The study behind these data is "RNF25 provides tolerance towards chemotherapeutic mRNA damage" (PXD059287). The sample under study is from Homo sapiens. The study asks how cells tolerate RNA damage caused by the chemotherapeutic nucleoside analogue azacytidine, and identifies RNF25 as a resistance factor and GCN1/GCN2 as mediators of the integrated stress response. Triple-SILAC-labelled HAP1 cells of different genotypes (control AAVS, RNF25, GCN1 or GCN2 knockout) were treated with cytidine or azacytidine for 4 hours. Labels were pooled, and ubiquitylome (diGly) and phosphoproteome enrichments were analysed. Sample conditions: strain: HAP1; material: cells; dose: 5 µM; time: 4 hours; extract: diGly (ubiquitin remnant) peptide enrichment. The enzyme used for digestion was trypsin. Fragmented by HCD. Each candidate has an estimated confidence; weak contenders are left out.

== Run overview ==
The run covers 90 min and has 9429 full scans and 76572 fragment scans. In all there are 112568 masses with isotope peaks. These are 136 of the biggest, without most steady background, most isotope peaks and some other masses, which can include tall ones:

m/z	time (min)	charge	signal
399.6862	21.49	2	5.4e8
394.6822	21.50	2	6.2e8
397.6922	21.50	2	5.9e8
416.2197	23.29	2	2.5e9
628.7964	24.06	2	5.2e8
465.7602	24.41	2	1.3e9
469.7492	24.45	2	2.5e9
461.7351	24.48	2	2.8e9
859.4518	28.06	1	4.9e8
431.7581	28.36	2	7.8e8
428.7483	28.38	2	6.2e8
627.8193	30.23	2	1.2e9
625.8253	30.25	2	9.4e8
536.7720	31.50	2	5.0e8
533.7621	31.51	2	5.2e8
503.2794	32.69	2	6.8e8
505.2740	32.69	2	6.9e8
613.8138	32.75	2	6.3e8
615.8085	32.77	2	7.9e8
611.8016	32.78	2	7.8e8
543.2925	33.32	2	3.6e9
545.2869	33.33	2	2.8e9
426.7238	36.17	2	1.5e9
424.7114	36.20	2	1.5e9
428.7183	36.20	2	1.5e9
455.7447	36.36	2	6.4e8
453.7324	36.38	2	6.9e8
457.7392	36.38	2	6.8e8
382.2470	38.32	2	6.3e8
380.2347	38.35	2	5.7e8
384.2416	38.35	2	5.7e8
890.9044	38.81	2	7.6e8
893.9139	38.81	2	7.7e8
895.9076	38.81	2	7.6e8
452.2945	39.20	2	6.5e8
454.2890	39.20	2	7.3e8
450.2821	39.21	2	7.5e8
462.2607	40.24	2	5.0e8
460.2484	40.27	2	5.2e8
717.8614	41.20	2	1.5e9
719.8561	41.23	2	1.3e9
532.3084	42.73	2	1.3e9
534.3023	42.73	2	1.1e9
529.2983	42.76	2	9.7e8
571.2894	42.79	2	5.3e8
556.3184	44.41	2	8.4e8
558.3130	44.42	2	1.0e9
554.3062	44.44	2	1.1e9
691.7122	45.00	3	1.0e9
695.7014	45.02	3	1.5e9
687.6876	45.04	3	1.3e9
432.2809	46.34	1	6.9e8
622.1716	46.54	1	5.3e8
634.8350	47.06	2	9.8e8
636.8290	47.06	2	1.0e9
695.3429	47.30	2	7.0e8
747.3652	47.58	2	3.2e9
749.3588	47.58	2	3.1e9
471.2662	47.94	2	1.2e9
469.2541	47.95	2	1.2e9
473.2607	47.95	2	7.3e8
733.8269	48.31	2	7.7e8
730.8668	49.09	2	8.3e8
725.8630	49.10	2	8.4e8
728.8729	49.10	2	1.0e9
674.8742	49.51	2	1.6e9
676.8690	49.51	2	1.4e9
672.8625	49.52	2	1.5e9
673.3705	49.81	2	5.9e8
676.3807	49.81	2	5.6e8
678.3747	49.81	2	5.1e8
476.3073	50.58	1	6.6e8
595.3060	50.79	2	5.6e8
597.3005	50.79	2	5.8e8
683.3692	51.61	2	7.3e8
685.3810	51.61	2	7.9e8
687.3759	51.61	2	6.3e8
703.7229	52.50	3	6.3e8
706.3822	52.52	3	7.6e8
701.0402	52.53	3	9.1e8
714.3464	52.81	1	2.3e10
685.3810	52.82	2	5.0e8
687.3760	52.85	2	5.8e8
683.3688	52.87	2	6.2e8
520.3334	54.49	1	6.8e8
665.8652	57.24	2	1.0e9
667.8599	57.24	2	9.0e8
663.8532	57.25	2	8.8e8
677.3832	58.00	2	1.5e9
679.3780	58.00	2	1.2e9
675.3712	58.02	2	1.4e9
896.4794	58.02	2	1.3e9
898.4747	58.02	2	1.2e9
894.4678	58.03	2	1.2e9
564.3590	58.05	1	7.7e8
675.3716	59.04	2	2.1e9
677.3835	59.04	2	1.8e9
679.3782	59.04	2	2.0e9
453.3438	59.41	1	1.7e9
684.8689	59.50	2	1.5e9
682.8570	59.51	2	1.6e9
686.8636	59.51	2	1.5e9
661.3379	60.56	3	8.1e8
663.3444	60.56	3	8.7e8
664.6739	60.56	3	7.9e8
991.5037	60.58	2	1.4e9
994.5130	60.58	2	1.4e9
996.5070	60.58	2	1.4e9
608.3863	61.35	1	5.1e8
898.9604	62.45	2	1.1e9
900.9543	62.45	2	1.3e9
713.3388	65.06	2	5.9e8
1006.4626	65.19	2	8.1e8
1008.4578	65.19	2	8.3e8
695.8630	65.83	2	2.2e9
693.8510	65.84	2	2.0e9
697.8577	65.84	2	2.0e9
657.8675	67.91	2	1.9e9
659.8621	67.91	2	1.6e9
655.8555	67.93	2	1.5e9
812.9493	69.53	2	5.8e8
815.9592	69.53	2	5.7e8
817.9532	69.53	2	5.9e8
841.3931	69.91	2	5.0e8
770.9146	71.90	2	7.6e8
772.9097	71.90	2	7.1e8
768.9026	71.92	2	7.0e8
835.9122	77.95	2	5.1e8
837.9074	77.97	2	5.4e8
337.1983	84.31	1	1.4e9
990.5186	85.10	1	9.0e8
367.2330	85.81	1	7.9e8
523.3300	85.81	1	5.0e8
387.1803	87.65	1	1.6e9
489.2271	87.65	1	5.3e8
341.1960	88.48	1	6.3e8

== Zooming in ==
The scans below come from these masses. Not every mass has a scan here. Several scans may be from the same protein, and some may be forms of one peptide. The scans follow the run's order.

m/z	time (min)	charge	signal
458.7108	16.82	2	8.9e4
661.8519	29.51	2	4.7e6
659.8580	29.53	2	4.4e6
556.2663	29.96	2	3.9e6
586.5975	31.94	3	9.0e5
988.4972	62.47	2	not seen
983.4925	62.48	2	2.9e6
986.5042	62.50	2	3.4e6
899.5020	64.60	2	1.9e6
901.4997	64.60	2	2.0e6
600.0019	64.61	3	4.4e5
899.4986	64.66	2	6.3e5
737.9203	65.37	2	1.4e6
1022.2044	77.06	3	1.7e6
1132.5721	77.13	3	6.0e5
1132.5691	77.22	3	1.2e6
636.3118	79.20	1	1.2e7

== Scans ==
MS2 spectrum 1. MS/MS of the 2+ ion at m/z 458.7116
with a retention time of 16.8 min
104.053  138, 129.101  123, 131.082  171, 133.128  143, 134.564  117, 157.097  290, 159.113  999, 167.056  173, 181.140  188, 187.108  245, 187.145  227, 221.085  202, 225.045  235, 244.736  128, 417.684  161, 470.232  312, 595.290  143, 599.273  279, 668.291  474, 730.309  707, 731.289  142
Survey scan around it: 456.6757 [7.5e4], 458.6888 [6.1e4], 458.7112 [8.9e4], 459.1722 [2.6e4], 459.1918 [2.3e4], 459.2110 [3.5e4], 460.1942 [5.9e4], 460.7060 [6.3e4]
Fragment annotation:
104.05,Imm-M
159.11,a2
181.14,y1
187.11,b2
470.23,y4
599.27,y5
730.31,y6
Sequences that fit:
1. SVMESSDR[Label:13C(6)]	0.99
Protein: Nucleoporin NUP35 (NUP35, Q8NFH5)

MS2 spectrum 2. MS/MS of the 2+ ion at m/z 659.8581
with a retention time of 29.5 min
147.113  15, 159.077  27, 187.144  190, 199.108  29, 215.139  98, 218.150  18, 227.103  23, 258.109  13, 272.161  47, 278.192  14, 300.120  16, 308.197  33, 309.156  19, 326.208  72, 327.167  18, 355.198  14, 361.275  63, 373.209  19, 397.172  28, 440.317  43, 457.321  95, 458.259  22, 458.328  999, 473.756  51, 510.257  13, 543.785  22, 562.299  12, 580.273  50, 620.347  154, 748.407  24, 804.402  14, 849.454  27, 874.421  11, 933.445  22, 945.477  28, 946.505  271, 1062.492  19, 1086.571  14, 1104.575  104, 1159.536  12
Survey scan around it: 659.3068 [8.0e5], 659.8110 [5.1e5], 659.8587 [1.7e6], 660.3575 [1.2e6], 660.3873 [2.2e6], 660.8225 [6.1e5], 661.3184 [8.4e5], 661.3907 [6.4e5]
Fragment annotation:
187.14,a2
215.14,b2
272.16,b3
278.19,y2
309.16,internal-PTQ-H2O
327.17,internal-PTQ
355.20,b4-H2O
373.21,b4
473.76,y9^2+
543.79,y11-H2O^2+
620.35,y6
748.41,y7
849.45,y8
946.51,y9
1086.57,y11-H2O
1104.58,y11
Sequences that fit:
1. TLGTPTQPGSTPR[Label:13C(6)]	0.99
Protein: Nucleoporin NUP35 (NUP35, Q8NFH5)

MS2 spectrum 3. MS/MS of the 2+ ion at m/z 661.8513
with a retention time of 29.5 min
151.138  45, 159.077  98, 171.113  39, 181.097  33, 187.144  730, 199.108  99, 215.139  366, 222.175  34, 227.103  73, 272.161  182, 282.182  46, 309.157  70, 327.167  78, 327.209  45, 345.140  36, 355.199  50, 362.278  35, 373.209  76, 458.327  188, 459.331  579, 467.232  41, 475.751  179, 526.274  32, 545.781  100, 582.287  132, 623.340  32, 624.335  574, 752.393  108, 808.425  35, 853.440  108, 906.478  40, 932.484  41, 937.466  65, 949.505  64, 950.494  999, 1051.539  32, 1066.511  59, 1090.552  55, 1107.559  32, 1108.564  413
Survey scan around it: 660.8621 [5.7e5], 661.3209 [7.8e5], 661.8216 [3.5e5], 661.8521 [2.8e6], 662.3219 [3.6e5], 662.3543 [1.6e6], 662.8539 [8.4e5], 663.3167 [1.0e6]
Against scan 2, this peptide measures about 3.99 Da heavier. Shared peaks include scan 2's b2, b3 and b4. Shifted by that mass, divided by the ion's charge: scan 2's y2 to 282.18, y6 to 624.34, y7 to 752.39, y9 to 950.49, y9^2+ to 475.75.
Fragment annotation:
159.08,internal-GT
171.11,internal-LG
181.10,internal-TP-H2O
187.14,a2
199.11,internal-TP
215.14,b2
272.16,b3
282.18,y2
309.16,internal-PTQ-H2O
327.17,internal-PTQ
355.20,b4-H2O
373.21,b4
475.75,y9^2+
526.27,y10^2+
545.78,y11-H2O^2+
624.34,y6
752.39,y7
853.44,b9
932.48,y9-H2O
950.49,y9
1051.54,y10
1090.55,y11-H2O
1108.56,y11
Sequences that fit:
1. TLGTPTQPGSTPR[Label:13C(6)15N(4)]	0.99
Protein: Nucleoporin NUP35 (NUP35, Q8NFH5)

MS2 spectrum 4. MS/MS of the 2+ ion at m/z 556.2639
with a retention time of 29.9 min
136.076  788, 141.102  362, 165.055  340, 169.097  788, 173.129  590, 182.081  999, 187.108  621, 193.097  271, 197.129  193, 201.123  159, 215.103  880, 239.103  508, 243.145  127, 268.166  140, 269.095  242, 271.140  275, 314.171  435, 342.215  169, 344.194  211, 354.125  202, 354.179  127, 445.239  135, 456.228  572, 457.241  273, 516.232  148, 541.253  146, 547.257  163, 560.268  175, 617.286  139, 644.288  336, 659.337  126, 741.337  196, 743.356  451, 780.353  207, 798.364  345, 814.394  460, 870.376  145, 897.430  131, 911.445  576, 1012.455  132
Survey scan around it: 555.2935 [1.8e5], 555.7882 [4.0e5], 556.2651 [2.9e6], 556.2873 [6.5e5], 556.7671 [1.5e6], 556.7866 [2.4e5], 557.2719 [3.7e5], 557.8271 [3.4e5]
Fragment annotation:
541.25,y4
547.26,precursor-H2O^2+
741.34,y6
870.38,y7
Sequences that fit:
1. QLEAETGC[+125.0477]K[+8.0142]	0.50
Protein: KH domain-containing RNA-binding protein QKI (QKI, Q96PU8), if the peptide is right

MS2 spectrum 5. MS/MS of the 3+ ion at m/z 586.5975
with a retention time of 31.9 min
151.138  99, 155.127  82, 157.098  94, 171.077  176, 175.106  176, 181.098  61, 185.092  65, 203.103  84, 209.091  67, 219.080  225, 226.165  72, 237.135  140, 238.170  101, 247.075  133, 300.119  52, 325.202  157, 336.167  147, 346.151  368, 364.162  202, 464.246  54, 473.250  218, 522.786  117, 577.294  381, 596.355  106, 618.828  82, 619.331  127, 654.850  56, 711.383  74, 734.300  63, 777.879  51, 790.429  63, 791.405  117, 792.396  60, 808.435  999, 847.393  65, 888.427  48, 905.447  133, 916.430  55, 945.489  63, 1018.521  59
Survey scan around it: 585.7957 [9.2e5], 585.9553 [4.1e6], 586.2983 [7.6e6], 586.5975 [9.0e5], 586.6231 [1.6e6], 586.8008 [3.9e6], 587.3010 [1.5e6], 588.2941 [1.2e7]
Fragment annotation:
219.08,a2
247.08,b2
791.41,y6
888.43,y7-NH3
905.45,y7
1018.52,y8
Sequences that fit:
1. DMYNDTLNGSTEK[GG]R	0.90
Protein: KH domain-containing RNA-binding protein QKI (QKI, Q96PU8)

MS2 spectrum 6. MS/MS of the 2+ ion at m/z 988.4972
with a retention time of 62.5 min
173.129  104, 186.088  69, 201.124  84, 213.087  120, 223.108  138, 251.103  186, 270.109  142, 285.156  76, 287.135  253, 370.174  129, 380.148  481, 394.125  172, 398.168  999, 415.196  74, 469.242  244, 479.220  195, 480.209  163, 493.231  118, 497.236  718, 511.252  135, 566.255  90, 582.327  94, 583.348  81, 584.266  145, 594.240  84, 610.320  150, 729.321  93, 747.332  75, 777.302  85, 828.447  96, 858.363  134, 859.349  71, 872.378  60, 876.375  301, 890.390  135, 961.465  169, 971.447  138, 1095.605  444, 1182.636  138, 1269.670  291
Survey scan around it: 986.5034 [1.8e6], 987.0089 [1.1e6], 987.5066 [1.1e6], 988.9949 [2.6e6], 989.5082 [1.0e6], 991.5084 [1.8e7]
Fragment annotation:
173.13,a2
201.12,b2
394.13,internal-YDD
583.35,y5
594.24,b5
828.45,y8
1095.61,y11
1182.64,y12
1269.67,y13
Sequences that fit:
1. SIYDDISSPGLGSTPLTSR[Label:13C(6)15N(4)]	0.90
Protein: Nucleoporin NUP35 (NUP35, Q8NFH5)

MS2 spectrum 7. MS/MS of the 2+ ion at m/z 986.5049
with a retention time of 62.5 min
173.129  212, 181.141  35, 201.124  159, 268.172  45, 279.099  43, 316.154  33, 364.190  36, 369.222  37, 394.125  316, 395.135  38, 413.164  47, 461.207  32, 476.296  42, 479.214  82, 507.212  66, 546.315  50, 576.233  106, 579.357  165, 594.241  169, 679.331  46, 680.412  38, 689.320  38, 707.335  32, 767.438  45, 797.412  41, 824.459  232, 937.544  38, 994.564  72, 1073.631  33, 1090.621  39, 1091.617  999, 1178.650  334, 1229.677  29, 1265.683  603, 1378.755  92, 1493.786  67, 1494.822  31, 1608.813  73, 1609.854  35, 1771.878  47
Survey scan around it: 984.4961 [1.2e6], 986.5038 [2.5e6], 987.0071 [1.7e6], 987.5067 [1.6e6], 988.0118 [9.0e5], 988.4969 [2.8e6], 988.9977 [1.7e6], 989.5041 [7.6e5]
Relative to scan 6, the neutral mass is about 3.98 Da lighter. The peaks in common include scan 6's b2 and b5. Moved by the same mass: that scan's y5 to 579.36, y8 to 824.46, y11 to 1091.62, y12 to 1178.65, y13 to 1265.68.
Fragment annotation:
173.13,a2
181.14,y1
201.12,b2
268.17,y2
279.10,internal-YD
316.15,internal-DIS
364.19,b3
369.22,y3
394.13,internal-YDD
461.21,b4-H2O
479.21,b4
507.21,internal-IYDD
546.32,y11^2+
576.23,b5-H2O
579.36,y5
594.24,b5
679.33,a6
680.41,y6
689.32,b6-H2O
707.34,b6
767.44,y7
824.46,y8
937.54,y9
994.56,y10
1091.62,y11
1178.65,y12
1265.68,y13
1378.76,y14
1493.79,y15
1608.81,y16
1771.88,y17
Sequences that fit:
1. SIYDDISSPGLGSTPLTSR[Label:13C(6)]	0.99
Protein: Nucleoporin NUP35 (NUP35, Q8NFH5)

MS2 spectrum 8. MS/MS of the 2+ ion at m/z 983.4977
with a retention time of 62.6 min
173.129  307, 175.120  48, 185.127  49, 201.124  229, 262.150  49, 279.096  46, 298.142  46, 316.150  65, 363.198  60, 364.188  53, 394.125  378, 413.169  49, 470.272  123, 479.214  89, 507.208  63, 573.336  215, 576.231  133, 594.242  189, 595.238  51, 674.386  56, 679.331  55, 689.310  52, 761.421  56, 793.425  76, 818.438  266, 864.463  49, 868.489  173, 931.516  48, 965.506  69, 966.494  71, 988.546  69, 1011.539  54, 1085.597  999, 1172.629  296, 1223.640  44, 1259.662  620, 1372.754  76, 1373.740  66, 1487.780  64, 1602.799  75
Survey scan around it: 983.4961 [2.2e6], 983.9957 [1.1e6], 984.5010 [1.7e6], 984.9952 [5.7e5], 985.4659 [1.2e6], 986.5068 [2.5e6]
Against scan 7, this peptide measures about 6.01 Da lighter. Shared peaks include scan 7's b2, b3, b4 and b5. Moved by the same mass: scan 7's y1 to 175.12, y2 to 262.15, y3 to 363.20, y5 to 573.34, y6 to 674.39.
Fragment annotation:
173.13,a2
175.12,y1
201.12,b2
262.15,y2
279.10,internal-YD
298.14,internal-DIS-H2O
316.15,internal-DIS
363.20,y3
364.19,b3
394.13,internal-YDD
479.21,b4
507.21,internal-IYDD
573.34,y5
576.23,b5-H2O
594.24,b5
674.39,y6
689.31,b6-H2O
761.42,y7
818.44,y8
931.52,y9
988.55,y10
1085.60,y11
1172.63,y12
1259.66,y13
1372.75,y14
1487.78,y15
1602.80,y16
Sequences that fit:
1. SIYDDISSPGLGSTPLTSR	0.99
Protein: Nucleoporin NUP35 (NUP35, Q8NFH5)

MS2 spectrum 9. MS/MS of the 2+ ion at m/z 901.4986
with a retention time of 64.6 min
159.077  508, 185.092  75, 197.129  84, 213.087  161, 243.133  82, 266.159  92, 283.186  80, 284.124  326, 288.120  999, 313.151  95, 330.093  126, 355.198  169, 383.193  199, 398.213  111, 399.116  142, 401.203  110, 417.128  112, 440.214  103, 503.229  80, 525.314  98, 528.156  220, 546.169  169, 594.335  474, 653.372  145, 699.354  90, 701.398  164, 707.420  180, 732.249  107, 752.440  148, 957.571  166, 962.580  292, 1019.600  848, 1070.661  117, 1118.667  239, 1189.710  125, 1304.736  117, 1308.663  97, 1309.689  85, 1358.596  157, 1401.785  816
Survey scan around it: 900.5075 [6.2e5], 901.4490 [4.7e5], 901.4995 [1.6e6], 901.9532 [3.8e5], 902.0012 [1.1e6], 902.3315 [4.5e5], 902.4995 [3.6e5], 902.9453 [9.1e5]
Fragment annotation:
159.08,b2
185.09,internal-PD-CO
213.09,internal-PD
243.13,internal-EL
266.16,y2-H2O
284.12,internal-PDA
288.12,b3
383.19,b4-H2O
401.20,b4
440.21,internal-PDAVG
525.31,y4
653.37,y5
701.40,y13^2+
752.44,y6
962.58,y8
1019.60,y9
1118.67,y10
1189.71,y11
1304.74,y12
1401.79,y13
Sequences that fit:
1. SAELPDAVGPIVQLQEK[Label:13C(6)15N(2)]	0.99
Protein: KH domain-containing RNA-binding protein QKI (QKI, Q96PU8)

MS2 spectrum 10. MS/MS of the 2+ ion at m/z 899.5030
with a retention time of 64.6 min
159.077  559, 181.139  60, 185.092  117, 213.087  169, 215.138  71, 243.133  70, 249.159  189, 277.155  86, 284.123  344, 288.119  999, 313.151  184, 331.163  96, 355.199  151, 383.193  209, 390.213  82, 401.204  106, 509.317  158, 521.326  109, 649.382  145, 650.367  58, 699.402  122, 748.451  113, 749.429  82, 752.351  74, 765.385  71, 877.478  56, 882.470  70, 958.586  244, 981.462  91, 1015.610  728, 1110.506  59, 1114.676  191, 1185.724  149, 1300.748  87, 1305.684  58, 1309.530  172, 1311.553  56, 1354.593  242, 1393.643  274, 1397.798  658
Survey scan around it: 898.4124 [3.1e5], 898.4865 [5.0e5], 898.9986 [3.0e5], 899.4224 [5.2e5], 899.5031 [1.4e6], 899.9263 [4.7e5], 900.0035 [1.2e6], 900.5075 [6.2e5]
Compared with scan 9, this peptide measures about 3.99 Da lighter. The peaks in common include that scan's b2, b3 and b4. Shifted by that mass: that scan's y4 to 521.33, y5 to 649.38, y6 to 748.45, y8 to 958.59, y9 to 1015.61.
Fragment annotation:
159.08,b2
185.09,internal-PD-CO
213.09,internal-PD
215.14,internal-EL-CO
243.13,internal-EL
284.12,internal-PDA
288.12,b3
383.19,b4-H2O
401.20,b4
521.33,y4
649.38,y5
699.40,y13^2+
748.45,y6
765.39,b8-H2O
958.59,y8
1015.61,y9
1114.68,y10
1185.72,y11
1300.75,y12
1397.80,y13
Sequences that fit:
1. SAELPDAVGPIVQLQEK[Label:2H(4)]	0.99
Protein: KH domain-containing RNA-binding protein QKI (QKI, Q96PU8)

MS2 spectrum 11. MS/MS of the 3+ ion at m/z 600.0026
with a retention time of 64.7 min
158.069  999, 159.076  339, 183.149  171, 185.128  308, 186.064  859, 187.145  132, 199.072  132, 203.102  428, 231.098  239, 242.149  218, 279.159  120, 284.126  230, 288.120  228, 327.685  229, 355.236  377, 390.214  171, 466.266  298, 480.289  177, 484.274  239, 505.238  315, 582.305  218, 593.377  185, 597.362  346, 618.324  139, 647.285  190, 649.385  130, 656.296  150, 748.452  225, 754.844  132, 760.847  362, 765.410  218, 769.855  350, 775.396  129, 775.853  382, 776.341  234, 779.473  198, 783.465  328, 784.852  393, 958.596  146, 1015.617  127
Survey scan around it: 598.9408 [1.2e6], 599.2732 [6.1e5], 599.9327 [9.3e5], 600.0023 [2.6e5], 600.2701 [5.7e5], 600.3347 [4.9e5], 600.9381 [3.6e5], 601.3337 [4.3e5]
Same neutral mass as scan 10, at another charge and at about the same time. Recurring here: that scan's b2, b3, y5, y6, y8 and y9.
Fragment annotation:
159.08,b2
288.12,b3
649.39,y5
748.45,y6
958.60,y8
1015.62,y9
Sequences that fit:
1. SAELPDAVGPIVQLQEK[Label:2H(4)]	0.75
Protein: KH domain-containing RNA-binding protein QKI (QKI, Q96PU8), if the peptide is right

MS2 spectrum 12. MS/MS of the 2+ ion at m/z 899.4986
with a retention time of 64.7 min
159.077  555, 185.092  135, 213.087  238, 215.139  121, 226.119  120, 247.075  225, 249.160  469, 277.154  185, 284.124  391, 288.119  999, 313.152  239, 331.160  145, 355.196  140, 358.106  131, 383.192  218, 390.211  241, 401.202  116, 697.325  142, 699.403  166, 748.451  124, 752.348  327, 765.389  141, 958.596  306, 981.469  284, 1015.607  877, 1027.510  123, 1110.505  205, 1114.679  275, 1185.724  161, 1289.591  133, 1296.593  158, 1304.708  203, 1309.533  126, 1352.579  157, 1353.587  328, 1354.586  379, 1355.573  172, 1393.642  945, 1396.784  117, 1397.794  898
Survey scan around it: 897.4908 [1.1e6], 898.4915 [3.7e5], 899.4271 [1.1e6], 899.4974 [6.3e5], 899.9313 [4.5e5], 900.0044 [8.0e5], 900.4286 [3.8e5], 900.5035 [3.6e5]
Same precursor as scan 10 and at about the same time. Recurring here: that scan's b4, y6, y8, y9, y10, y11, y13 and y13^2+.
Fragment annotation:
159.08,b2
185.09,internal-PD-CO
213.09,internal-PD
284.12,internal-PDA
288.12,b3
383.19,b4-H2O
401.20,b4
699.40,y13^2+
748.45,y6
958.60,y8
1015.61,y9
1114.68,y10
1185.72,y11
1397.79,y13
Sequences that fit:
1. SAELPDAVGPIVQLQEK[Label:2H(4)]	0.99
Protein: KH domain-containing RNA-binding protein QKI (QKI, Q96PU8)

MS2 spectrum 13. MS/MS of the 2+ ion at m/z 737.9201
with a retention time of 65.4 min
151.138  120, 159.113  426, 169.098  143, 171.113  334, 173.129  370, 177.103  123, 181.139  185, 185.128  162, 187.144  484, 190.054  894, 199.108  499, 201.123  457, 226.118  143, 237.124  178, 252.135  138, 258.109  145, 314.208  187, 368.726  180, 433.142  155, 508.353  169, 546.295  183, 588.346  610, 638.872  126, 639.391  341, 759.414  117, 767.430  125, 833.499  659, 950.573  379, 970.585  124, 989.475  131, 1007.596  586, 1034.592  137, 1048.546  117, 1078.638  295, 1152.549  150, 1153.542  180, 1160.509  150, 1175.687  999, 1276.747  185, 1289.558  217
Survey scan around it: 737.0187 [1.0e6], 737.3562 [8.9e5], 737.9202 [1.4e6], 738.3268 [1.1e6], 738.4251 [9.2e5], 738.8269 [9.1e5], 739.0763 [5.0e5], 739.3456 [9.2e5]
Fragment annotation:
169.10,internal-PA
171.11,a2
185.13,y1
199.11,b2
226.12,internal-PAG
508.35,y4
588.35,y11^2+
638.87,y12^2+
639.39,y5
950.57,y8
1007.60,y9
1078.64,y10
1175.69,y11
1276.75,y12
Sequences that fit:
1. TPTPAGPTIMPLIR[Label:13C(6)15N(4)]	0.99
Protein: KH domain-containing RNA-binding protein QKI (QKI, Q96PU8)

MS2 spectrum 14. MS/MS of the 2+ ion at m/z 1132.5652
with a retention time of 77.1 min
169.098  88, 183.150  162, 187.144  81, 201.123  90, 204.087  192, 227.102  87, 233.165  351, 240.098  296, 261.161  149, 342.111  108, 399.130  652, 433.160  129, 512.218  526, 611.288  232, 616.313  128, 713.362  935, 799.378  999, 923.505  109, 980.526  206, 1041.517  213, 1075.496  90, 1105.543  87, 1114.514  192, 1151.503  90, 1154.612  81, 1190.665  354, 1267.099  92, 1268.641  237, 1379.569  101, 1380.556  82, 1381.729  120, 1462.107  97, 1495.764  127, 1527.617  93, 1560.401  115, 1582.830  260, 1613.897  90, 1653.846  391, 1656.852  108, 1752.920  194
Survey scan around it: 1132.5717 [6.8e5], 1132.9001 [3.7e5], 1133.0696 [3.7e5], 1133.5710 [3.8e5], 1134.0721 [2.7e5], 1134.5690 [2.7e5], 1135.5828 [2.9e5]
Fragment annotation:
342.11,b2
399.13,b3
512.22,b4
611.29,b5
799.38,y6
1041.52,y7
1154.61,y8
1268.64,y9
1381.73,y10
1495.76,y11
1582.83,y12
1653.85,y13
1752.92,y14
Sequences that fit:
1. [+42.0106]-AC[+125.0477]GLVASNLNLK[+114.0429]PGEC[+125.0477]LR	0.90
Protein: Galectin-1 (LGALS1, P09382)

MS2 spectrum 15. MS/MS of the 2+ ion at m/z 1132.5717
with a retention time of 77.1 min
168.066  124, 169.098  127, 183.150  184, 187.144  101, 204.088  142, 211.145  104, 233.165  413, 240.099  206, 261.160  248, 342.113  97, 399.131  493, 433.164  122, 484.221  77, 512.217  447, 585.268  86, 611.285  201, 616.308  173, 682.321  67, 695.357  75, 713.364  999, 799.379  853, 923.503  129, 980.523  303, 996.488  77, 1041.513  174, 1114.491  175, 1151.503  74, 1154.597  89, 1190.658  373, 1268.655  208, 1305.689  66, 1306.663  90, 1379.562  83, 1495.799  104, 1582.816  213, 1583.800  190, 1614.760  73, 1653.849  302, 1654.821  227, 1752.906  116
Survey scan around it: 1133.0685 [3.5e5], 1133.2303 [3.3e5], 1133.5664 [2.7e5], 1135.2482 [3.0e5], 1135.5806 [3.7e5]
The same precursor as scan 14 and at about the same time. The peaks in common include scan 14's b5, y6, y7, y8, y9, y12, y13 and y14.
Fragment annotation:
342.11,b2
399.13,b3
484.22,a4
512.22,b4
611.29,b5
682.32,b6
799.38,y6
996.49,b9
1041.51,y7
1154.60,y8
1268.66,y9
1582.82,y12
1653.85,y13
1752.91,y14
Sequences that fit:
1. [+42.0106]-AC[+125.0477]GLVASNLNLK[+114.0429]PGEC[+125.0477]LR	0.90
Protein: Galectin-1 (LGALS1, P09382)

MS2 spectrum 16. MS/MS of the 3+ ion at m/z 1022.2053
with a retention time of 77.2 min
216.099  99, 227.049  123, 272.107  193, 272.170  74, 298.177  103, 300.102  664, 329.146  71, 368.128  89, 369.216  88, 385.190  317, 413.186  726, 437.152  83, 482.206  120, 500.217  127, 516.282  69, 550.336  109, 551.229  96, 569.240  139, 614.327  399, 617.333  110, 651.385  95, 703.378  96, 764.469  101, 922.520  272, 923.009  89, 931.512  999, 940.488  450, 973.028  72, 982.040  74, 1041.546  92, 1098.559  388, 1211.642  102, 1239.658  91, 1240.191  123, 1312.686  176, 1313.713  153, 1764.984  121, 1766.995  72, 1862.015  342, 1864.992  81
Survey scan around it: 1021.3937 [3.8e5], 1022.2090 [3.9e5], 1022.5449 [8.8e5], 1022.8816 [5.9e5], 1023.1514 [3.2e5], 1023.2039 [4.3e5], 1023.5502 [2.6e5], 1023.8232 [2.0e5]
Fragment annotation:
272.11,a2
272.17,y2
298.18,internal-PSL
300.10,b2
369.22,internal-PSLA
385.19,a3
413.19,b3
482.21,b4-H2O
500.22,b4
516.28,internal-PSLAF
550.34,internal-PPIK[+114.0429]
569.24,b5-H2O
614.33,y6
617.33,internal-PSLAFT
651.39,internal-PPIK[+114.0429]T
764.47,internal-PPIK[+114.0429]TL
931.51,y17^2+
940.49,y9
973.03,y18-H2O^2+
982.04,y18^2+
1041.55,y10
1098.56,y11
1211.64,y12
1312.69,y13
1862.02,y17
Sequences that fit:
1. C[+125.0477]ALSSPSLAFTPPIK[+114.0429]TLGTPTQPGSTPR	0.90
Protein: Nucleoporin NUP35 (NUP35, Q8NFH5)

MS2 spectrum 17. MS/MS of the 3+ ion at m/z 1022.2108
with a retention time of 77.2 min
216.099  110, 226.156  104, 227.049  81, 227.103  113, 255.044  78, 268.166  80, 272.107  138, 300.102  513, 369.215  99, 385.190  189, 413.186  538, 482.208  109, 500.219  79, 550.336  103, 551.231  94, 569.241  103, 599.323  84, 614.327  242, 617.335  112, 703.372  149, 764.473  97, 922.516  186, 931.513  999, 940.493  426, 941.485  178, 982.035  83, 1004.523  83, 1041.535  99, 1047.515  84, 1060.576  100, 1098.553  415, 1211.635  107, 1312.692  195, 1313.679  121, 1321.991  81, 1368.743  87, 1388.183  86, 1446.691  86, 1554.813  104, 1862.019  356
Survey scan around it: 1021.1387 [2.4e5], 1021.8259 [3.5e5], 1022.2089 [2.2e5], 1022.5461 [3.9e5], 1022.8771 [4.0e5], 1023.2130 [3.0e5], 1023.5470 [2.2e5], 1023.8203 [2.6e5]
Same precursor as scan 16 and at about the same time. The peaks in common include that scan's y9, y10, y11, y12, y13, y17, y17^2+ and y18^2+.
Fragment annotation:
272.11,a2
300.10,b2
369.22,internal-PSLA
385.19,a3
413.19,b3
482.21,b4-H2O
500.22,b4
550.34,internal-PPIK[+114.0429]
569.24,b5-H2O
614.33,y6
617.34,internal-PSLAFT
764.47,internal-PPIK[+114.0429]TL
922.52,y17-H2O^2+
931.51,y17^2+
940.49,y9
982.04,y18^2+
1041.54,y10
1098.55,y11
1211.64,y12
1312.69,y13
1862.02,y17
Sequences that fit:
1. C[+125.0477]ALSSPSLAFTPPIK[+114.0429]TLGTPTQPGSTPR	0.90
Protein: Nucleoporin NUP35 (NUP35, Q8NFH5)

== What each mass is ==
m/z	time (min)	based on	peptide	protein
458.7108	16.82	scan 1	SVMESSDR[Label:13C(6)]	NUP35
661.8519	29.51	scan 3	TLGTPTQPGSTPR[Label:13C(6)15N(4)]	NUP35
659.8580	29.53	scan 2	TLGTPTQPGSTPR[Label:13C(6)]	NUP35
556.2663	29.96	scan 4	QLEAETGC[+125.0477]K[+8.0142] (only a guess)	QKI, if the peptide is right
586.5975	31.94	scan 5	DMYNDTLNGSTEK[GG]R	QKI
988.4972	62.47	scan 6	SIYDDISSPGLGSTPLTSR[Label:13C(6)15N(4)]	NUP35
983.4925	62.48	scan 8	SIYDDISSPGLGSTPLTSR	NUP35
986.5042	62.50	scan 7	SIYDDISSPGLGSTPLTSR[Label:13C(6)]	NUP35
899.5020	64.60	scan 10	SAELPDAVGPIVQLQEK[Label:2H(4)]	QKI
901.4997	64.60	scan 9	SAELPDAVGPIVQLQEK[Label:13C(6)15N(2)]	QKI
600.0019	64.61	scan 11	SAELPDAVGPIVQLQEK[Label:2H(4)] (uncertain)	QKI, if the peptide is right
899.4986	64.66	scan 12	SAELPDAVGPIVQLQEK[Label:2H(4)]	QKI
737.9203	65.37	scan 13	TPTPAGPTIMPLIR[Label:13C(6)15N(4)]	QKI
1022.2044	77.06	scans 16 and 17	C[+125.0477]ALSSPSLAFTPPIK[+114.0429]TLGTPTQPGSTPR	NUP35
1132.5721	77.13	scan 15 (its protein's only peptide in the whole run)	[+42.0106]-AC[+125.0477]GLVASNLNLK[+114.0429]PGEC[+125.0477]LR	LGALS1 (rests on one peptide)
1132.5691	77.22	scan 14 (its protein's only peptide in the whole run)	[+42.0106]-AC[+125.0477]GLVASNLNLK[+114.0429]PGEC[+125.0477]LR	LGALS1 (rests on one peptide)
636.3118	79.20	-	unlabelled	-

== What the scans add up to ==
- Scans 1, 2, 3, 6, 7, 8, 16 and 17: 4 peptides of Nucleoporin NUP35 (NUP35, Q8NFH5). These scans cover residues 93-111 and 247-282 of its 326 residues.
- Scans 5, 9, 10, 12 and 13: 3 peptides of KH domain-containing RNA-binding protein QKI (QKI, Q96PU8). These scans cover residues 55-85 and 243-256 of its 341 residues. Scans 4 and 11 may belong here too.